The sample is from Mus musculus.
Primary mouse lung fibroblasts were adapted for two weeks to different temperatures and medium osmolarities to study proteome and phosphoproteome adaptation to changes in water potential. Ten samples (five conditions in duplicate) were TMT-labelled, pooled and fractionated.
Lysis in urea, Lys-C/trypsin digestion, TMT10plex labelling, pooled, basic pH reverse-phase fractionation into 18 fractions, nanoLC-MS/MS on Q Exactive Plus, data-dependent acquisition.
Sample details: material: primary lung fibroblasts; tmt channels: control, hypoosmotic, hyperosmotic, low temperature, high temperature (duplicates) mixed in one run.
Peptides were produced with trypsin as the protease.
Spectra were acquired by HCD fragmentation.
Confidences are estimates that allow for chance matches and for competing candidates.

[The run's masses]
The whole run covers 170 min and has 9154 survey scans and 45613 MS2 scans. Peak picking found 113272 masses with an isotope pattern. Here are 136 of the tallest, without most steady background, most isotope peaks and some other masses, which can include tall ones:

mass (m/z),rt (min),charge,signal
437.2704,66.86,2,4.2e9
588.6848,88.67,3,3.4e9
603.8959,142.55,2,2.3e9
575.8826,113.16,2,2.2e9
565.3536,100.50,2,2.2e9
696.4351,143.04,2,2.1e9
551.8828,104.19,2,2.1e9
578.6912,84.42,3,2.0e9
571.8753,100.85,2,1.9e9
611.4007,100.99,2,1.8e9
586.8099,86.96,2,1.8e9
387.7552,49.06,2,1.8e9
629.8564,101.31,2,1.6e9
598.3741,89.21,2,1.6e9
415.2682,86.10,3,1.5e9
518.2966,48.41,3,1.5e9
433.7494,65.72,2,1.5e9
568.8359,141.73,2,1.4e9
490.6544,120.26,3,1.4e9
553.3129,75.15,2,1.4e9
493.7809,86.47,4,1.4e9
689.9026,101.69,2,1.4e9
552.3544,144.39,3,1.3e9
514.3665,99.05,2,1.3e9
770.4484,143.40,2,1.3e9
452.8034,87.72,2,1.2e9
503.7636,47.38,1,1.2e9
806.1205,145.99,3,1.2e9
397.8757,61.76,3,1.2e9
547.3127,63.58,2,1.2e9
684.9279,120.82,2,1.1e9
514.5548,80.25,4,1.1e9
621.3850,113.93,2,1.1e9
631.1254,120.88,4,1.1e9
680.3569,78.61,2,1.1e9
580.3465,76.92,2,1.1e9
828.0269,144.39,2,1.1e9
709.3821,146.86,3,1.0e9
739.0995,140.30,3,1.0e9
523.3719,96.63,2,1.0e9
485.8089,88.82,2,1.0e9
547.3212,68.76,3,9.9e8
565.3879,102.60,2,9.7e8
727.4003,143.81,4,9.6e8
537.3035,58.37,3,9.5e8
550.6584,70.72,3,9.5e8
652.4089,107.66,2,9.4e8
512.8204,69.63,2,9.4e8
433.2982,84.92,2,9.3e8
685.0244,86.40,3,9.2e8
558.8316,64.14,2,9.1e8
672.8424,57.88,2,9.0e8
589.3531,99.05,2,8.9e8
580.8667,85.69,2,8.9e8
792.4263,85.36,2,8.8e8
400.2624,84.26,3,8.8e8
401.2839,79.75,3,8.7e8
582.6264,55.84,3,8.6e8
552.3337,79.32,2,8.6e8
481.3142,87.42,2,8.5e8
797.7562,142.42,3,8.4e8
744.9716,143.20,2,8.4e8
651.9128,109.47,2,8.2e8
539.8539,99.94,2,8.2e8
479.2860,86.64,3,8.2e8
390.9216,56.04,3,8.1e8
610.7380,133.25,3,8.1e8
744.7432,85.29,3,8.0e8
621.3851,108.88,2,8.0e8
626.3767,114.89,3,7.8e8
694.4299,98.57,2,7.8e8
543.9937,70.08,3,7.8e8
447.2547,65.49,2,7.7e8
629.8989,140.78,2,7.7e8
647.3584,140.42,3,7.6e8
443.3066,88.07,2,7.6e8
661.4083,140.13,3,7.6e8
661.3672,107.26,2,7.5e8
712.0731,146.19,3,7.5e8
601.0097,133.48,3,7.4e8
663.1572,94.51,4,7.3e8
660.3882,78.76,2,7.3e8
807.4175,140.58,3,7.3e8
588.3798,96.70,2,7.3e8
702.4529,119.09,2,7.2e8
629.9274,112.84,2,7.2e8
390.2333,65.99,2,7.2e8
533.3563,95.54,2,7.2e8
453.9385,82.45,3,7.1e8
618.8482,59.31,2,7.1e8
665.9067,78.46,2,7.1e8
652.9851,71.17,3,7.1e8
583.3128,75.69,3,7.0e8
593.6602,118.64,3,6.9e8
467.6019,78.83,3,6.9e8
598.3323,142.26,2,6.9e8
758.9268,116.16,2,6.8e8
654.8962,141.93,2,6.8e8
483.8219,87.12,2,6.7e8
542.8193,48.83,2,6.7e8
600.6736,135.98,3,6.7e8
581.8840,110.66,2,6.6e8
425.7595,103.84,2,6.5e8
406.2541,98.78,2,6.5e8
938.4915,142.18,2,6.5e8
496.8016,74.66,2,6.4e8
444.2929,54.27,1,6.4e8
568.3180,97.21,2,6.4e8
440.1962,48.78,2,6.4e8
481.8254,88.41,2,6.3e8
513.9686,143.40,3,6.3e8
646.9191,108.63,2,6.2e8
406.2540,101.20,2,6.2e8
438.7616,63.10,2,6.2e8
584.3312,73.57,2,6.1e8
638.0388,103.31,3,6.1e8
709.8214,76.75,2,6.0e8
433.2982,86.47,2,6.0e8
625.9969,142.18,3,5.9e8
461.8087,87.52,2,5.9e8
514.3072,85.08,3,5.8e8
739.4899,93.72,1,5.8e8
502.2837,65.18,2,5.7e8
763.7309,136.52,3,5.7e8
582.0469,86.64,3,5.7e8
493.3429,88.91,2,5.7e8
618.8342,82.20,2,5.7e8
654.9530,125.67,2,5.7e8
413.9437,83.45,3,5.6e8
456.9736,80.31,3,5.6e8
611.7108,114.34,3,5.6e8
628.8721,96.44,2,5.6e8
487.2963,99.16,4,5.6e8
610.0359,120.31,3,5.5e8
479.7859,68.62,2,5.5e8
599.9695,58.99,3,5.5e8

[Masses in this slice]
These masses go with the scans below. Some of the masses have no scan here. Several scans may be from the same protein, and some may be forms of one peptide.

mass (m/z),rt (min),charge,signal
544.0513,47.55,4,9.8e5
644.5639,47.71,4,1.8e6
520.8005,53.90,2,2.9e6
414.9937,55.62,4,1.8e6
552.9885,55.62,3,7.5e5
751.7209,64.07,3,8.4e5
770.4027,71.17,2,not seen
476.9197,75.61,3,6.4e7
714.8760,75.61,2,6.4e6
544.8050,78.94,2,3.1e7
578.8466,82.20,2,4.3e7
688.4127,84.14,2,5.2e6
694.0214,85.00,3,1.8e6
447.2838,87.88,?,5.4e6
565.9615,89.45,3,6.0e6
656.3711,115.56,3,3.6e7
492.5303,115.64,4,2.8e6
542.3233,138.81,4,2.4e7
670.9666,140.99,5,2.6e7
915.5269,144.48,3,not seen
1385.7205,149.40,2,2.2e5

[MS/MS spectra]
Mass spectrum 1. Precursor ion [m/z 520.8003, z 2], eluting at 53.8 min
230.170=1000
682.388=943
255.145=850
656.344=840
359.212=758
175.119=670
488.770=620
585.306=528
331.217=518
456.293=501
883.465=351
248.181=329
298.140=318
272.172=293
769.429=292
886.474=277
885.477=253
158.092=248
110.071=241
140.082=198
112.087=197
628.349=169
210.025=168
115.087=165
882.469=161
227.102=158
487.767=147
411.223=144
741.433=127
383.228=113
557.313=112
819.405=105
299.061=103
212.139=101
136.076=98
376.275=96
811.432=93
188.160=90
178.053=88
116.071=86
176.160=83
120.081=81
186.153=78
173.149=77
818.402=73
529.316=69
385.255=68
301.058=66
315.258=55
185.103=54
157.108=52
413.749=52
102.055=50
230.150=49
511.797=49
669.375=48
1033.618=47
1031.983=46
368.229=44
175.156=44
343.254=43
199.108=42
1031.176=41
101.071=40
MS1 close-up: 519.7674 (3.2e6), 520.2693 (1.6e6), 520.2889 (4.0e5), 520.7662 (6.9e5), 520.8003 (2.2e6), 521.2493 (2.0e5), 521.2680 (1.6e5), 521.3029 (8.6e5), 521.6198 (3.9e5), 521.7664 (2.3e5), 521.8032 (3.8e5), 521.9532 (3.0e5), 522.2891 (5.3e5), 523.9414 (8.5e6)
What each peak is: 175.119 = y1, 272.172 = y2, 385.255 = y3, 456.293 = y4, 682.388 = y6, 359.212 = b1, 585.306 = b3, 656.344 = b4, 769.429 = b5, 157.108 = y1-H2O, 158.092 = y1-NH3, 255.145 = y2-NH3, 368.229 = y3-NH3, 331.217 = a1, 557.313 = a3, 628.349 = a4, 741.433 = a5, 511.797 = prec-H2O 2+, 199.108 = internal PE-CO, 227.102 = internal PE, 298.140 = internal PEA, 411.223 = internal PEAL, 102.055 = imm. E, 112.087 = imm. R-NH3, 230.170 = intact tag
Putative peptide: (tmt)-EPEALPR - very high, 99%
Source protein: Protein Shroom3 (Shroom3, Q9QXN0)

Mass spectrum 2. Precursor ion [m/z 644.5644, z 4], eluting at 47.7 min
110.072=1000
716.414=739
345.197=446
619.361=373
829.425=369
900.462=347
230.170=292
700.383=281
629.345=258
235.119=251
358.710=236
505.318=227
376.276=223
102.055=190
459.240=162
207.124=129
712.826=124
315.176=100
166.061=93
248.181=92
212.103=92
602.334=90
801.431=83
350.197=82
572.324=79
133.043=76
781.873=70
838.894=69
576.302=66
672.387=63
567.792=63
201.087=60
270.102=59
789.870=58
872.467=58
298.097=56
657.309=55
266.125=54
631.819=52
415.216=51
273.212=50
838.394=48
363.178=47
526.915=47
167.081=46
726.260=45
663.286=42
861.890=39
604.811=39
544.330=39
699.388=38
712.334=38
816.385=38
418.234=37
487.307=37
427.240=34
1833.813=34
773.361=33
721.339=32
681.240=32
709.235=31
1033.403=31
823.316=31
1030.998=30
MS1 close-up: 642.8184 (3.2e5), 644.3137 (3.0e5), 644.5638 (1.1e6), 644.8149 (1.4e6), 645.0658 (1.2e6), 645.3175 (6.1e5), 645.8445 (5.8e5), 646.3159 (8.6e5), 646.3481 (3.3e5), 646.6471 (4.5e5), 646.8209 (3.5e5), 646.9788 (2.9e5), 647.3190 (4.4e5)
What each peak is: 376.276 = y1, 505.318 = y2, 619.361 = y3, 716.414 = y4, 358.710 = y4 2+, 427.240 = y5 2+, 657.309 = y9 2+, 721.339 = y10 2+, 789.870 = y11 2+, 526.915 = y11 3+, 838.394 = y12 2+, 345.197 = b1, 459.240 = b2, 572.324 = b3, 629.345 = b4, 700.383 = b5, 829.425 = b6, 900.462 = b7, 567.792 = b9 2+, 631.819 = b10 2+, 781.873 = b13 2+, 861.890 = b14 2+, 487.307 = y2-H2O, 602.334 = y3-NH3, 699.388 = y4-NH3, 350.197 = y4-NH3 2+, 418.234 = y5-H2O 2+, 712.334 = y10-H2O 2+, 712.826 = y10-NH3 2+, 773.361 = b13-NH3 2+, 544.330 = a3, 672.387 = a5, 801.431 = a6, 872.467 = a7, 201.087 = internal AE, 207.124 = internal PH-CO, 212.103 = internal PN, 235.119 = internal PH, 266.125 = internal HQ, 270.102 = internal C(cam)H-CO, 298.097 = internal C(cam)H, 363.178 = internal PHQ, 663.286 = internal PHQNGE, 102.055 = imm. E, 110.072 = imm. H, 133.043 = imm. C(cam), 230.170 = intact tag, 838.894 = y12 2+ M+1
Putative peptide: (tmt)-N(deam)NLGAEAPHQNGEC(cam)HPNEK(tmt) - very high, 98%
Source protein: Heat shock protein 105 kDa (Hsph1, Q61699)

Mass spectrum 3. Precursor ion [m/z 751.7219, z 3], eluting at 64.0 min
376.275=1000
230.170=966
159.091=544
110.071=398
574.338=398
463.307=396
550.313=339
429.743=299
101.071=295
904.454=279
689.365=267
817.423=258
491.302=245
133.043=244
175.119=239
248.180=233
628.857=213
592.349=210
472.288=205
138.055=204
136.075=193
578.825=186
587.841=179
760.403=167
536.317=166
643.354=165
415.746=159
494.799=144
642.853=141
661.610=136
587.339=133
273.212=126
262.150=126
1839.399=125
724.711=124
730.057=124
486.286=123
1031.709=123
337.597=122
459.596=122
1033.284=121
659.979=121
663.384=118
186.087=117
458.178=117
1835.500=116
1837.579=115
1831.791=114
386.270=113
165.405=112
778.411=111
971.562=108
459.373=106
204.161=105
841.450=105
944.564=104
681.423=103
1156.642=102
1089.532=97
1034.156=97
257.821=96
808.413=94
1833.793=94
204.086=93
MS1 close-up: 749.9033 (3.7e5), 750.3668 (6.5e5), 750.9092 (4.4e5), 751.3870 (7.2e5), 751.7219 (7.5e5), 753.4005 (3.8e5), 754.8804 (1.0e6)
What each peak is: 376.275 = y1, 491.302 = y2, 386.270 = b1, 429.743 = b5 2+, 971.562 = b6, 486.286 = b6 2+, 550.313 = b7 2+, 1156.642 = b8, 578.825 = b8 2+, 642.853 = b9 2+, 574.338 = y3-CH4SO, 689.365 = y4-CH4SO, 760.403 = y5-CH4SO, 817.423 = y6-CH4SO, 904.454 = y7-CH4SO, 1089.532 = y9-CH4SO, 681.423 = b4-NH3, 841.450 = b5-NH3, 730.057 = prec-CH4SO 3+, 101.071 = imm. Q, 133.043 = imm. C(cam), 230.170 = intact tag, 643.354 = b9 2+ M+1
Putative peptide: (tmt)-RLQAC(cam)LQGQSGADM(ox)DK(tmt) isolated at M+1 - very high, 99%
Source protein: SH3 domain-binding protein 1 (Sh3bp1, P55194)

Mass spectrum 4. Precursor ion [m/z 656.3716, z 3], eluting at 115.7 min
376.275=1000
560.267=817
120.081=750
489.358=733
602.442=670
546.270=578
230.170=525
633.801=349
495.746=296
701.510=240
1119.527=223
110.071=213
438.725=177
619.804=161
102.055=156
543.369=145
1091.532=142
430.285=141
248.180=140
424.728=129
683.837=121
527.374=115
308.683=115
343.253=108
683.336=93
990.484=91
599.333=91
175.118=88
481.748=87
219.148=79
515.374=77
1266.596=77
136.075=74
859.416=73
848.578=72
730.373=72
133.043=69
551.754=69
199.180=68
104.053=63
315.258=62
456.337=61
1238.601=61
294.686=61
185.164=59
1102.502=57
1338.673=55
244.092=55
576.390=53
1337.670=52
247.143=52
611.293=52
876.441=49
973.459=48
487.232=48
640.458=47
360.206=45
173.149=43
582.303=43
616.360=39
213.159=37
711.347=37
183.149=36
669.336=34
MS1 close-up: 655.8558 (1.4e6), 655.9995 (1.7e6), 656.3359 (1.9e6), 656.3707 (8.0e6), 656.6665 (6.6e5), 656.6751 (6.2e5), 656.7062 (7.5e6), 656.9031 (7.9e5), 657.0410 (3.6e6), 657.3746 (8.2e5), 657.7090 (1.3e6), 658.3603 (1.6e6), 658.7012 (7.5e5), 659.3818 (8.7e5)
What each peak is: 376.275 = y1, 489.358 = y2, 602.442 = y3, 701.510 = y4, 848.578 = y5, 616.360 = b3, 308.683 = b3 2+, 876.441 = b5, 438.725 = b5 2+, 990.484 = b6, 495.746 = b6 2+, 1119.527 = b7, 560.267 = b7 2+, 1266.596 = b8, 633.801 = b8 2+, 683.336 = b9 2+, 599.333 = b3-NH3, 730.373 = b4-NH3, 859.416 = b5-NH3, 973.459 = b6-NH3, 487.232 = b6-NH3 2+, 1102.502 = b7-NH3, 551.754 = b7-NH3 2+, 1091.532 = a7, 1238.601 = a8, 185.164 = internal VL-CO, 213.159 = internal VL, 219.148 = internal FV-CO, 244.092 = internal EN, 247.143 = internal FV, 102.055 = imm. E, 104.053 = imm. M, 120.081 = imm. F, 230.170 = intact tag, 683.837 = b9 2+ M+1
Putative peptide: (tmt)-RTEMENEFVLIK(tmt) - very high, 99%
Source protein: Keratin, type II cytoskeletal 8 (Krt8, P11679) (or a close relative)

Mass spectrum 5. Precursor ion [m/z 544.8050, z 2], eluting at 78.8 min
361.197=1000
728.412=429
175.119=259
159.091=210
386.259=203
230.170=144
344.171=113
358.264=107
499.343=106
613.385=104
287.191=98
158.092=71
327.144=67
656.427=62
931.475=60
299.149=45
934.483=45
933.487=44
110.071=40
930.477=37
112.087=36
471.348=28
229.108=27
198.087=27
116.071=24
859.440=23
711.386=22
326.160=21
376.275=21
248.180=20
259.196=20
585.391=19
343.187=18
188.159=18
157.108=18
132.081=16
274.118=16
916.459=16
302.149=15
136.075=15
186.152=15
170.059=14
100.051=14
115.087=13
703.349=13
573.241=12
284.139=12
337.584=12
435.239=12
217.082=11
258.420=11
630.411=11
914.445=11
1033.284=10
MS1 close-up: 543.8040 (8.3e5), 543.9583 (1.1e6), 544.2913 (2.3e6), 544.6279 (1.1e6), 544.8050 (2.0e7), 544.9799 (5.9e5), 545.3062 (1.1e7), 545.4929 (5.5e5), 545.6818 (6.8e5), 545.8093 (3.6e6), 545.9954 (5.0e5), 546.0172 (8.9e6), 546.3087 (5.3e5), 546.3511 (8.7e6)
What each peak is: 175.119 = y1, 361.197 = y2, 703.349 = y5, 287.191 = b1, 386.259 = b2, 499.343 = b3, 613.385 = b4, 728.412 = b5, 157.108 = y1-H2O, 158.092 = y1-NH3, 343.187 = y2-H2O, 344.171 = y2-NH3, 573.241 = y4-NH3, 711.386 = b5-NH3, 259.196 = a1, 358.264 = a2, 471.348 = a3, 585.391 = a4, 112.087 = imm. R-NH3, 159.091 = imm. W, 230.170 = intact tag
Putative peptide: (tmt)-GVINDWR - very high, 99%
Source protein: Phosducin-like protein (Pdcl, Q9DBX2) (or a close relative)

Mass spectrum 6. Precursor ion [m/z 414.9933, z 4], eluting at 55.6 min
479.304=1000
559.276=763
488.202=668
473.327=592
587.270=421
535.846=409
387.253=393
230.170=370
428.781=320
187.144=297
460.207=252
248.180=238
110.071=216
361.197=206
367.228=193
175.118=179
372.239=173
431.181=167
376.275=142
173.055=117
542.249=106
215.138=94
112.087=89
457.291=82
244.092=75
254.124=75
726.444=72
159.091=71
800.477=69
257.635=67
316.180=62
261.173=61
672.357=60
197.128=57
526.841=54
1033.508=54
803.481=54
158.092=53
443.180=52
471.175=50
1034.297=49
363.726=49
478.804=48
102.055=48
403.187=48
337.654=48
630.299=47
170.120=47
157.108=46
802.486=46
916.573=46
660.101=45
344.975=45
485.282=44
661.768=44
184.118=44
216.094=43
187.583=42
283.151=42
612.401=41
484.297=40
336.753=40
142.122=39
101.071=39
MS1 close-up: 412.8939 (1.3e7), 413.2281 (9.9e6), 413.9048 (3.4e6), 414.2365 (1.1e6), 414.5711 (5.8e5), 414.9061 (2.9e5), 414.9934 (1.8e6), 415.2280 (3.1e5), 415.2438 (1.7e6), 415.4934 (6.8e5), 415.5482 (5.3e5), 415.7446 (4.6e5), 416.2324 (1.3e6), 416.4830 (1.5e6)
What each peak is: 376.275 = y1, 473.327 = y2, 372.239 = y4 2+, 428.781 = y5 2+, 479.304 = y6 2+, 535.846 = y7 2+, 187.583 = b3 2+, 431.181 = b4, 216.094 = b4 2+, 488.202 = b5, 587.270 = b6, 612.401 = y3-NH3, 726.444 = y4-NH3, 363.726 = y4-NH3 2+, 526.841 = y7-H2O 2+, 471.175 = b5-NH3, 403.187 = a4, 460.207 = a5, 559.276 = a6, 187.144 = internal IT-CO, 197.128 = internal IT-H2O, 215.138 = internal IT, 485.282 = internal TLNR, 112.087 = imm. R-NH3, 230.170 = intact tag
Putative peptide: RGC(cam)GGVITLNRPK(tmt) - very high, 99%
Source protein: 3-hydroxyisobutyryl-CoA hydrolase, mitochondrial (Hibch, Q8QZS1)

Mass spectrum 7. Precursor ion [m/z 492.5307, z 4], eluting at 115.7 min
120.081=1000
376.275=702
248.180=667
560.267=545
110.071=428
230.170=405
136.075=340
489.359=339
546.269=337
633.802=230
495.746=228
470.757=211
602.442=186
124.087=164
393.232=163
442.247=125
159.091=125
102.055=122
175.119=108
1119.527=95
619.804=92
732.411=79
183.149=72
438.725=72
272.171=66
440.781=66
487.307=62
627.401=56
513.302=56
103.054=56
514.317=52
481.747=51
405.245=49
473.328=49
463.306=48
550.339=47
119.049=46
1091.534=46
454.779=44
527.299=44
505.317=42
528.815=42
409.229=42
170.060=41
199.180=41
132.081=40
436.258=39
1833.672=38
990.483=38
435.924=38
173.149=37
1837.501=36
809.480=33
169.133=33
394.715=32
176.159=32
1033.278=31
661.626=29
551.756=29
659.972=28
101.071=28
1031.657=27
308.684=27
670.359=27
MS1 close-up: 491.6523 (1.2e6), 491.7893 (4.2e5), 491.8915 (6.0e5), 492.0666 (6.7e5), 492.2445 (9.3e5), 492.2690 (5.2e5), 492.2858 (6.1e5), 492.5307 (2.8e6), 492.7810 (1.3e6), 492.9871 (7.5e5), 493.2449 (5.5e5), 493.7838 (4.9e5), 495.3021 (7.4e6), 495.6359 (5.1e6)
The same neutral mass as scan 4, in a different charge state and at about the same time. The peaks in common include that scan's b6, b6 2+, b7, b7 2+, b8 2+, y1, y2 and y3.
What each peak is: 376.275 = y1, 489.359 = y2, 602.442 = y3, 308.684 = b3 2+, 438.725 = b5 2+, 990.483 = b6, 495.746 = b6 2+, 1119.527 = b7, 560.267 = b7 2+, 633.802 = b8 2+, 551.756 = b7-NH3 2+, 1091.534 = a7, 102.055 = imm. E, 120.081 = imm. F, 230.170 = intact tag
Putative peptide: (tmt)-RTEMENEFVLIK(tmt) - very high, 99%
Source protein: Keratin, type II cytoskeletal 8 (Krt8, P11679) (or a close relative)

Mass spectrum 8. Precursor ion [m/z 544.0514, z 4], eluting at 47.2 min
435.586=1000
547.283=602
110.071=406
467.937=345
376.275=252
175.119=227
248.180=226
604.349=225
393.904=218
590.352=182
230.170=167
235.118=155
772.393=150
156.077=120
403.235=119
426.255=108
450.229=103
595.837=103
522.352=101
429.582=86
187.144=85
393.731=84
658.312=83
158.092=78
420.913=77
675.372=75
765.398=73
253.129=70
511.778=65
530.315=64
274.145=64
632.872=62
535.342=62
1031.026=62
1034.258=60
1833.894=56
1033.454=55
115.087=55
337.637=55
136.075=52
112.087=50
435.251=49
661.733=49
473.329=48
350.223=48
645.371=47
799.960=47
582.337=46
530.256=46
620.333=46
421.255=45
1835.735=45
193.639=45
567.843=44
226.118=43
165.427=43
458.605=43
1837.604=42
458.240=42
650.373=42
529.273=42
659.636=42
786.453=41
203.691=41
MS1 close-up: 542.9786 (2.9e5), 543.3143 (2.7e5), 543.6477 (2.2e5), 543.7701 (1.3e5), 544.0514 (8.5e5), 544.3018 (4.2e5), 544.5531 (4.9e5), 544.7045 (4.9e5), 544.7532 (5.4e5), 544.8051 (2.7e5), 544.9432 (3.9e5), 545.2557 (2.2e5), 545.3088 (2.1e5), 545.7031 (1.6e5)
What each peak is: 175.119 = y1, 450.229 = y4, 547.283 = y5, 274.145 = y5 2+, 772.393 = y7, 193.639 = b1 2+, 604.349 = b9 2+, 403.235 = b9 3+, 435.586 = b10 3+, 467.937 = b11 3+, 158.092 = y1-NH3, 529.273 = y5-H2O, 530.256 = y5-NH3, 658.312 = y6-NH3, 530.315 = b8-NH3 2+, 595.837 = b9-NH3 2+, 226.118 = internal PQ, 112.087 = imm. R-NH3, 230.170 = intact tag
Putative peptide: (tmt)-RPAPARPTMPPPQPSSTR - high, 90%
Source protein: SH3 domain-binding protein 1 (Sh3bp1, P55194)

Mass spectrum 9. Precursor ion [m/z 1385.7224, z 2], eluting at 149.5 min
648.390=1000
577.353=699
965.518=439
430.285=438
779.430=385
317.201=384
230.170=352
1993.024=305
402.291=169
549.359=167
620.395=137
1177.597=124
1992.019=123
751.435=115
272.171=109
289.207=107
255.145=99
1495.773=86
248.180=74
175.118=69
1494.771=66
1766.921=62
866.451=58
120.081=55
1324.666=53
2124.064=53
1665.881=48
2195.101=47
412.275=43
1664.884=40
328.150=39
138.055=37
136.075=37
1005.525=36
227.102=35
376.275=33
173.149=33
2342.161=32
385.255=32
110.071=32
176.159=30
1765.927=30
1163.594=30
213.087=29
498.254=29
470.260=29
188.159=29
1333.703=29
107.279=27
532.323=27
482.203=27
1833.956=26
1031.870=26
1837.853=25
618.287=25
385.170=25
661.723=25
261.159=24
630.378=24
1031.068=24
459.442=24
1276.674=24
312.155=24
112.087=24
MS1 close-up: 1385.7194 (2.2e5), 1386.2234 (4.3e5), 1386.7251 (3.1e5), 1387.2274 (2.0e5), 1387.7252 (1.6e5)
What each peak is: 175.118 = y1, 272.171 = y2, 385.255 = y3, 532.323 = y4, 866.451 = y8, 965.518 = y9, 1177.597 = y11, 1324.666 = y12, 1494.771 = y14, 1664.884 = y16, 1765.927 = y17, 1992.019 = y19, 317.201 = b1, 430.285 = b2, 577.353 = b3, 648.390 = b4, 779.430 = b5, 1005.525 = b7, 1163.594 = b9, 1276.674 = b10, 1333.703 = b11, 255.145 = y2-NH3, 412.275 = b2-H2O, 630.378 = b4-H2O, 289.207 = a1, 402.291 = a2, 549.359 = a3, 620.395 = a4, 751.435 = a5, 213.087 = internal PD, 227.102 = internal PE, 261.159 = internal LF, 312.155 = internal PDV, 328.150 = internal PET, 385.170 = internal PETG, 498.254 = internal PETGI, 112.087 = imm. R-NH3, 120.081 = imm. F, 136.075 = imm. Y, 230.170 = intact tag, 1495.773 = y14 M+1, 1665.881 = y16 M+1, 1766.921 = y17 M+1
Putative peptide: (tmt)-SLFAMPETGIGLFPDVGGGYFLPR - very high, 99%
Source protein: 3-hydroxyisobutyryl-CoA hydrolase, mitochondrial (Hibch, Q8QZS1)

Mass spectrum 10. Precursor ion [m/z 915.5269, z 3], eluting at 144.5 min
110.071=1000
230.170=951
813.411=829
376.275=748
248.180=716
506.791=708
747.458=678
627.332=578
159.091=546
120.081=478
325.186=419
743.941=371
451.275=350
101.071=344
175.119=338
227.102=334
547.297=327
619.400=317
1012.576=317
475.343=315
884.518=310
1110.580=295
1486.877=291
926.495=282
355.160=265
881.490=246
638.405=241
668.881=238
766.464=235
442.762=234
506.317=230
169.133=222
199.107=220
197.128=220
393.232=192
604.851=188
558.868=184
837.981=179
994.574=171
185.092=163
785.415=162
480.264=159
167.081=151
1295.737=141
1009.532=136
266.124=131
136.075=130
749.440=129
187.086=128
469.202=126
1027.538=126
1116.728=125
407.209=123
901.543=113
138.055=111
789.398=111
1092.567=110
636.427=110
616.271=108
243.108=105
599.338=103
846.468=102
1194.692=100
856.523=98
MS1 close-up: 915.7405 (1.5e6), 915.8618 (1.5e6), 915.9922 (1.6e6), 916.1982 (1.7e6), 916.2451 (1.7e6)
What each peak is: 376.275 = y1, 475.343 = y2, 638.405 = y3, 766.464 = y4, 881.490 = y5, 994.574 = y6, 1194.692 = y8, 1295.737 = y9, 393.232 = b1, 506.317 = b2, 619.400 = b3, 747.458 = b4, 884.518 = b5, 442.762 = b5 2+, 1012.576 = b6, 506.791 = b6 2+, 604.851 = b8 2+, 668.881 = b9 2+, 749.440 = y4-NH3, 856.523 = a5, 325.186 = internal QPV, 101.071 = imm. Q, 110.071 = imm. H, 136.075 = imm. Y, 230.170 = intact tag
Putative peptide: (tmt)-YLLQHQPVQLTSLLDQYVK(tmt) - very high, 99%
Source protein: Large ribosomal subunit protein uL10m (Mrpl10, Q3TBW2)

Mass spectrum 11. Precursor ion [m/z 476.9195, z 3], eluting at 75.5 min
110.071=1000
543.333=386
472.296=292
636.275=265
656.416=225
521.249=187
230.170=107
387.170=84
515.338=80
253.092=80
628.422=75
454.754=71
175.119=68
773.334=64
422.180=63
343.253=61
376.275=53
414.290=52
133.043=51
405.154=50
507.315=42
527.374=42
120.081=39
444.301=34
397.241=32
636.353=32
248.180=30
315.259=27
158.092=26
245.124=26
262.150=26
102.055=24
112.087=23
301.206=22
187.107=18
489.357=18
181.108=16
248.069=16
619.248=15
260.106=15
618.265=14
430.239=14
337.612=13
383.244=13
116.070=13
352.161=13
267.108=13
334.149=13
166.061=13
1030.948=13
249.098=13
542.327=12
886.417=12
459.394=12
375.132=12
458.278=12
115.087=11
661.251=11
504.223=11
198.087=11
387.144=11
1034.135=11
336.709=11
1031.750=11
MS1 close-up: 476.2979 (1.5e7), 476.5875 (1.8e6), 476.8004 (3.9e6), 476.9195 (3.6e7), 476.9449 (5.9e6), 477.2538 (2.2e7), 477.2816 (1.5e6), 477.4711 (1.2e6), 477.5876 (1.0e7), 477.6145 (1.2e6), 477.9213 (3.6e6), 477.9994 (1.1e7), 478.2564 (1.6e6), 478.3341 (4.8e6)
What each peak is: 175.119 = y1, 262.150 = y2, 422.180 = y3, 521.249 = y4, 636.275 = y5, 773.334 = y6, 387.170 = y6 2+, 886.417 = y7, 343.253 = b1, 472.296 = b2, 543.333 = b3, 656.416 = b4, 397.241 = b5 2+, 454.754 = b6 2+, 158.092 = y1-NH3, 245.124 = y2-NH3, 405.154 = y3-NH3, 504.223 = y4-NH3, 618.265 = y5-H2O, 619.248 = y5-NH3, 315.259 = a1, 444.301 = a2, 515.338 = a3, 628.422 = a4, 248.069 = internal C(cam)S, 253.092 = internal HD, 260.106 = internal VC(cam), 352.161 = internal HDV, 375.132 = internal DVC(cam), 102.055 = imm. E, 110.071 = imm. H, 112.087 = imm. R-NH3, 133.043 = imm. C(cam), 230.170 = intact tag
Putative peptide: (tmt)-LEALHDVC(cam)SR - very high, 99%
Source protein: SH3 domain-binding protein 1 (Sh3bp1, P55194)

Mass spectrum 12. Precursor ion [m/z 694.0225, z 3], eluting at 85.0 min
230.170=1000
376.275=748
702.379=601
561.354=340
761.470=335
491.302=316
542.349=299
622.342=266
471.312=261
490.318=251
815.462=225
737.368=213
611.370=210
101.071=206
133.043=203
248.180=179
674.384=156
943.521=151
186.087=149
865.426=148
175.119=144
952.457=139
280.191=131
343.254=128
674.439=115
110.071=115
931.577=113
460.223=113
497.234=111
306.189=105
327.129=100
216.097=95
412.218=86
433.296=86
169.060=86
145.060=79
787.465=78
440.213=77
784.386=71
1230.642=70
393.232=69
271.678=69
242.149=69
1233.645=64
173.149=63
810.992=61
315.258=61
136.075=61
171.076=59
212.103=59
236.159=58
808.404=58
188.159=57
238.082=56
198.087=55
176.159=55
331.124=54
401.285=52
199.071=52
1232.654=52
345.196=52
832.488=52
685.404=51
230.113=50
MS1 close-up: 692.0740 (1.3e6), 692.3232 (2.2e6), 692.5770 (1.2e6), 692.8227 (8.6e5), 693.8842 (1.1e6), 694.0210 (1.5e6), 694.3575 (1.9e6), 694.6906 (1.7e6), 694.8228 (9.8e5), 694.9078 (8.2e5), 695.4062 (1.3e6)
What each peak is: 376.275 = y1, 491.302 = y2, 622.342 = y3, 737.368 = y4, 808.404 = y5, 865.426 = y6, 952.457 = y7, 343.254 = b1, 471.312 = b2, 542.349 = b3, 702.379 = b4, 815.462 = b5, 943.521 = b6, 315.258 = a1, 674.384 = a4, 787.465 = a5, 198.087 = internal SGA-H2O, 216.097 = internal SGA, 331.124 = internal SGAD, 101.071 = imm. Q, 133.043 = imm. C(cam), 230.170 = intact tag
Putative peptide: (tmt)-LQAC(cam)LQGQSGADMDK(tmt) - very high, 99%
Source protein: SH3 domain-binding protein 1 (Sh3bp1, P55194)

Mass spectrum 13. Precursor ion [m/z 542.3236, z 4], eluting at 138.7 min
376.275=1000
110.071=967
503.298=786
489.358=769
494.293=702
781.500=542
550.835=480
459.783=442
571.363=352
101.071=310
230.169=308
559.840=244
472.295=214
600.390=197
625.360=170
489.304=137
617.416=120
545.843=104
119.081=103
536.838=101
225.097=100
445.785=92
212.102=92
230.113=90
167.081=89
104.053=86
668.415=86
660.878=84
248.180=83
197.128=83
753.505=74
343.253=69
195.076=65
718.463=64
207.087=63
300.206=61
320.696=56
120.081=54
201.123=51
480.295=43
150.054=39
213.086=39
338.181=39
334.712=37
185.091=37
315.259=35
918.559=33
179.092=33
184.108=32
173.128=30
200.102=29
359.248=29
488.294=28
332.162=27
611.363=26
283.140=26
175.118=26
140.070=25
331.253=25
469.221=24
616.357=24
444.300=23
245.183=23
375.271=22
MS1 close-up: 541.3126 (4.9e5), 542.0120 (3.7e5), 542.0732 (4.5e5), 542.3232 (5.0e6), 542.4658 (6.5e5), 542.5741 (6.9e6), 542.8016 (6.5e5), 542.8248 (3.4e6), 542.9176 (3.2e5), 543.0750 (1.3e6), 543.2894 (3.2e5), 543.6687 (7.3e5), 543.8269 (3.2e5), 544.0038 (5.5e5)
What each peak is: 376.275 = y1, 489.358 = y2, 245.183 = y2 2+, 617.416 = y3, 718.463 = y4, 343.253 = b1, 472.295 = b2, 571.363 = b3, 668.415 = b4, 781.500 = b5, 918.559 = b6, 459.783 = b6 2+, 503.298 = b7 2+, 559.840 = b8 2+, 625.360 = b9 2+, 660.878 = b10 2+, 359.248 = y1-NH3, 600.390 = y3-NH3, 494.293 = b7-H2O 2+, 550.835 = b8-H2O 2+, 616.357 = b9-H2O 2+, 315.259 = a1, 444.300 = a2, 753.505 = a5, 173.128 = internal SL-CO, 197.128 = internal VP, 200.102 = internal AQ, 201.123 = internal SL, 207.087 = internal HS-H2O, 212.102 = internal QT-H2O, 225.097 = internal HS, 230.113 = internal QT, 332.162 = internal SLM, 338.181 = internal LHS, 469.221 = internal HSLM, 101.071 = imm. Q, 104.053 = imm. M, 110.071 = imm. H, 230.169 = intact tag
Putative peptide: (tmt)-IEVPLHSLMAQTQLK(tmt) - very high, 99%
Source protein: Heat shock protein 105 kDa (Hsph1, Q61699)

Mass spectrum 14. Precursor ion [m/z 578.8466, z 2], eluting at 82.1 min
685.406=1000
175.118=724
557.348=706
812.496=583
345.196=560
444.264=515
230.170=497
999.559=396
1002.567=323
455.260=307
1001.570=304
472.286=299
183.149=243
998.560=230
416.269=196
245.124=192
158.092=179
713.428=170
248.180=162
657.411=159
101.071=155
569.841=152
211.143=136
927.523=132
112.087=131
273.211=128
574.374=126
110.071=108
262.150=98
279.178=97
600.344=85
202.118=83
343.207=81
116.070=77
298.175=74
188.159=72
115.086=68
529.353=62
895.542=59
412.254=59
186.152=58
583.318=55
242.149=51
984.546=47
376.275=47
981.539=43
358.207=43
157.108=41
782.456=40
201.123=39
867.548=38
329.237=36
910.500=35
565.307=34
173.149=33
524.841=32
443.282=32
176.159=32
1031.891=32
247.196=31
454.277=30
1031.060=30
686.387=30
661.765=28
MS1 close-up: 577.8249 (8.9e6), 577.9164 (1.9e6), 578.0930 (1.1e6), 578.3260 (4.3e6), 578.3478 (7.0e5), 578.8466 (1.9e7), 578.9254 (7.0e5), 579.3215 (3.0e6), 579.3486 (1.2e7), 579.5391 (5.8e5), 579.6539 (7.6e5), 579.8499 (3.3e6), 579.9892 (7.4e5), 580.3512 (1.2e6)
What each peak is: 175.118 = y1, 262.150 = y2, 472.286 = y4, 600.344 = y5, 713.428 = y6, 812.496 = y7, 345.196 = b1, 444.264 = b2, 557.348 = b3, 685.406 = b4, 782.456 = b5, 895.542 = b6, 157.108 = y1-H2O, 158.092 = y1-NH3, 245.124 = y2-NH3, 358.207 = y3-NH3, 454.277 = y4-H2O, 455.260 = y4-NH3, 583.318 = y5-NH3, 416.269 = a2, 529.353 = a3, 657.411 = a4, 867.548 = a6, 569.841 = prec-H2O 2+, 183.149 = internal PL-CO, 201.123 = internal LS, 211.143 = internal PL, 242.149 = internal LQ, 298.175 = internal PLS, 101.071 = imm. Q, 112.087 = imm. R-NH3, 230.170 = intact tag
Putative peptide: (tmt)-DVLQPLSR - very high, 99%
Source protein: SH3 domain-binding protein 1 (Sh3bp1, P55194)

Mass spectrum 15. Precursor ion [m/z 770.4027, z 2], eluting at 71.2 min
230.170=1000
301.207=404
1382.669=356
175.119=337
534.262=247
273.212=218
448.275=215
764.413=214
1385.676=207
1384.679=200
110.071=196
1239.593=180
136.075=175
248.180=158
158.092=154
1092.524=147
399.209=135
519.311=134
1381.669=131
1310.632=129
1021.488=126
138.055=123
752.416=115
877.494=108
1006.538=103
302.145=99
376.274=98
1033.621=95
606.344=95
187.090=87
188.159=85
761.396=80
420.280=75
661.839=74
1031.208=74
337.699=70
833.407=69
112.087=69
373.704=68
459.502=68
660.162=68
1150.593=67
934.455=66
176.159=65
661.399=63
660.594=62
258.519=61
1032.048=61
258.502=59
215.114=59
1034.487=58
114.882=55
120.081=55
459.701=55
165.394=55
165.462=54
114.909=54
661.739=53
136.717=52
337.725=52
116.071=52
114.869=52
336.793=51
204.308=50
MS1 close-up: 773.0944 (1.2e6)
What each peak is: 175.119 = y1, 534.262 = y6, 833.407 = y9, 934.455 = y10, 1021.488 = y11, 1092.524 = y12, 1239.593 = y13, 301.207 = b1, 448.275 = b2, 519.311 = b3, 606.344 = b4, 764.413 = b6, 877.494 = b7, 1006.538 = b8, 1150.593 = b10, 158.092 = y1-NH3, 215.114 = y2-NH3, 302.145 = y3-NH3, 273.212 = a1, 420.280 = a2, 761.396 = prec-H2O 2+, 112.087 = imm. R-NH3, 120.081 = imm. F, 230.170 = intact tag
Putative peptide: (tmt)-AFASTGLESGASGR - very high, 99%
Source protein: Transcription factor Gibbin (Ahdc1, Q6PAL7)

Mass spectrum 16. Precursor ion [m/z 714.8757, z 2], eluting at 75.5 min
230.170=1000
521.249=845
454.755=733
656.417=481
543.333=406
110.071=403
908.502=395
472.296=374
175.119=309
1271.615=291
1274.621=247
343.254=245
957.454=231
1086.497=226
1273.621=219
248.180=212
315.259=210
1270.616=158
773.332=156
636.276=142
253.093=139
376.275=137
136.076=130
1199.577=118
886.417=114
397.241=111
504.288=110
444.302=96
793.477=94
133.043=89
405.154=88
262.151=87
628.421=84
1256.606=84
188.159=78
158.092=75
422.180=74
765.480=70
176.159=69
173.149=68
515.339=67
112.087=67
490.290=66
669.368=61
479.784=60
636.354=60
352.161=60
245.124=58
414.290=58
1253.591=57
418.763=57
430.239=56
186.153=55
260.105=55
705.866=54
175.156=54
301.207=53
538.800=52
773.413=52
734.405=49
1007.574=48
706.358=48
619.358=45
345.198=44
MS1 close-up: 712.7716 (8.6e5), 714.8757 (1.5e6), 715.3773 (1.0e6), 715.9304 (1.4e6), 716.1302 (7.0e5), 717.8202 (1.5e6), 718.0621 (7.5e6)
Same neutral mass as scan 11, at another charge and at about the same time. The peaks in common include that scan's b6 2+, y1, y2, y3, y4, y5, y6 and y7.
What each peak is: 175.119 = y1, 262.151 = y2, 422.180 = y3, 521.249 = y4, 636.276 = y5, 773.332 = y6, 886.417 = y7, 957.454 = y8, 1086.497 = y9, 343.254 = b1, 472.296 = b2, 543.333 = b3, 656.417 = b4, 793.477 = b5, 397.241 = b5 2+, 908.502 = b6, 454.755 = b6 2+, 1007.574 = b7, 504.288 = b7 2+, 158.092 = y1-NH3, 245.124 = y2-NH3, 405.154 = y3-NH3, 315.259 = a1, 444.302 = a2, 515.339 = a3, 628.421 = a4, 765.480 = a5, 705.866 = prec-H2O 2+, 706.358 = prec-NH3 2+, 253.093 = internal HD, 260.105 = internal VC(cam), 352.161 = internal HDV, 110.071 = imm. H, 112.087 = imm. R-NH3, 133.043 = imm. C(cam), 230.170 = intact tag
Putative peptide: (tmt)-LEALHDVC(cam)SR - very high, 99%
Source protein: SH3 domain-binding protein 1 (Sh3bp1, P55194)

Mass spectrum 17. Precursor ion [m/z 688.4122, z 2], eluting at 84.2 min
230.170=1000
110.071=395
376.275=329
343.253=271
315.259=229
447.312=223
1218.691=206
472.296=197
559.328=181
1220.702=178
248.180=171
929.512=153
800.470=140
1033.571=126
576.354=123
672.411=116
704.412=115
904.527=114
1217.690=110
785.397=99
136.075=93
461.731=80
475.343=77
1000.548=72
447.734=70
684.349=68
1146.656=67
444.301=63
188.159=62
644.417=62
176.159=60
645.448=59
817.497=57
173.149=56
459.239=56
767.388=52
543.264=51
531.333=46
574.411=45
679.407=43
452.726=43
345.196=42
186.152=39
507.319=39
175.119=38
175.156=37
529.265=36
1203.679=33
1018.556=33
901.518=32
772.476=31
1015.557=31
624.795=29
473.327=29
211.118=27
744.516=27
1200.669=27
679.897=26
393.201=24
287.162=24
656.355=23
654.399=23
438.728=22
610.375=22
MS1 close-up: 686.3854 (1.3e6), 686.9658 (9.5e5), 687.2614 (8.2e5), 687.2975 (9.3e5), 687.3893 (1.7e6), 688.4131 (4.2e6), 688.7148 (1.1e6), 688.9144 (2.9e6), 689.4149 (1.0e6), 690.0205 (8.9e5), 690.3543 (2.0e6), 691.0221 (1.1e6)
What each peak is: 376.275 = y1, 447.312 = y2, 576.354 = y3, 704.412 = y4, 817.497 = y5, 904.527 = y6, 1033.571 = y7, 343.253 = b1, 472.296 = b2, 559.328 = b3, 672.411 = b4, 800.470 = b5, 929.512 = b6, 1000.548 = b7, 1015.557 = y7-H2O, 654.399 = b4-H2O, 315.259 = a1, 444.301 = a2, 531.333 = a3, 644.417 = a4, 772.476 = a5, 901.518 = a6, 679.407 = prec-H2O 2+, 679.897 = prec-NH3 2+, 230.170 = intact tag
Putative peptide: (tmt)-LESLQEAK(tmt) - very high, 99%
Source protein: Protein Shroom3 (Shroom3, Q9QXN0)

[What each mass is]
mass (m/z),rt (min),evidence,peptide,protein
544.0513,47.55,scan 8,(tmt)-RPAPARPTMPPPQPSSTR,Sh3bp1
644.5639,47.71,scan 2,(tmt)-N(deam)NLGAEAPHQNGEC(cam)HPNEK(tmt),Hsph1
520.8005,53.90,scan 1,(tmt)-EPEALPR,Shroom3
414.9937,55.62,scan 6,RGC(cam)GGVITLNRPK(tmt),Hibch
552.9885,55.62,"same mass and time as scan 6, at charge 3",RGC(cam)GGVITLNRPK(tmt),Hibch
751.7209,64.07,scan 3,(tmt)-RLQAC(cam)LQGQSGADM(ox)DK(tmt) isolated at M+1,Sh3bp1
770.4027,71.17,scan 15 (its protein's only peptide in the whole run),(tmt)-AFASTGLESGASGR,Ahdc1 (rests on one peptide)
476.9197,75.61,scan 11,(tmt)-LEALHDVC(cam)SR,Sh3bp1
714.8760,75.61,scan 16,(tmt)-LEALHDVC(cam)SR,Sh3bp1
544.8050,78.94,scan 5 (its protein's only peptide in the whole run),(tmt)-GVINDWR,Pdcl (or a close relative) (rests on one peptide)
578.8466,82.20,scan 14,(tmt)-DVLQPLSR,Sh3bp1
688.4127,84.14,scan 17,(tmt)-LESLQEAK(tmt),Shroom3
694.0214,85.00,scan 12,(tmt)-LQAC(cam)LQGQSGADMDK(tmt),Sh3bp1
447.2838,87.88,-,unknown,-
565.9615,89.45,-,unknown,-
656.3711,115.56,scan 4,(tmt)-RTEMENEFVLIK(tmt),Krt8 (or a close relative)
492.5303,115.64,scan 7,(tmt)-RTEMENEFVLIK(tmt),Krt8 (or a close relative)
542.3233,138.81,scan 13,(tmt)-IEVPLHSLMAQTQLK(tmt),Hsph1
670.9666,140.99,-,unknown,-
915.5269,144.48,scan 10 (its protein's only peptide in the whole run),(tmt)-YLLQHQPVQLTSLLDQYVK(tmt),Mrpl10 (rests on one peptide)
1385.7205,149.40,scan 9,(tmt)-SLFAMPETGIGLFPDVGGGYFLPR,Hibch

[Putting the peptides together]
- Scans 1 and 17: 2 peptides of Protein Shroom3 (Shroom3, Q9QXN0). These scans cover residues 1135-1141 and 1784-1791 of its 1986 residues.
- Scans 2 and 13: 2 peptides of Heat shock protein 105 kDa (Hsph1, Q61699). These scans cover residues 317-331 and 832-850 of its 858 residues.
- Scans 3, 8, 11, 12, 14 and 16: 5 peptides of SH3 domain-binding protein 1 (Sh3bp1, P55194). These scans cover residues 52-67, 122-129, 381-390 and 558-575 of its 680 residues.
- Scans 6 and 9: 2 peptides of 3-hydroxyisobutyryl-CoA hydrolase, mitochondrial (Hibch, Q8QZS1). These scans cover residues 42-54 and 162-185 of its 385 residues.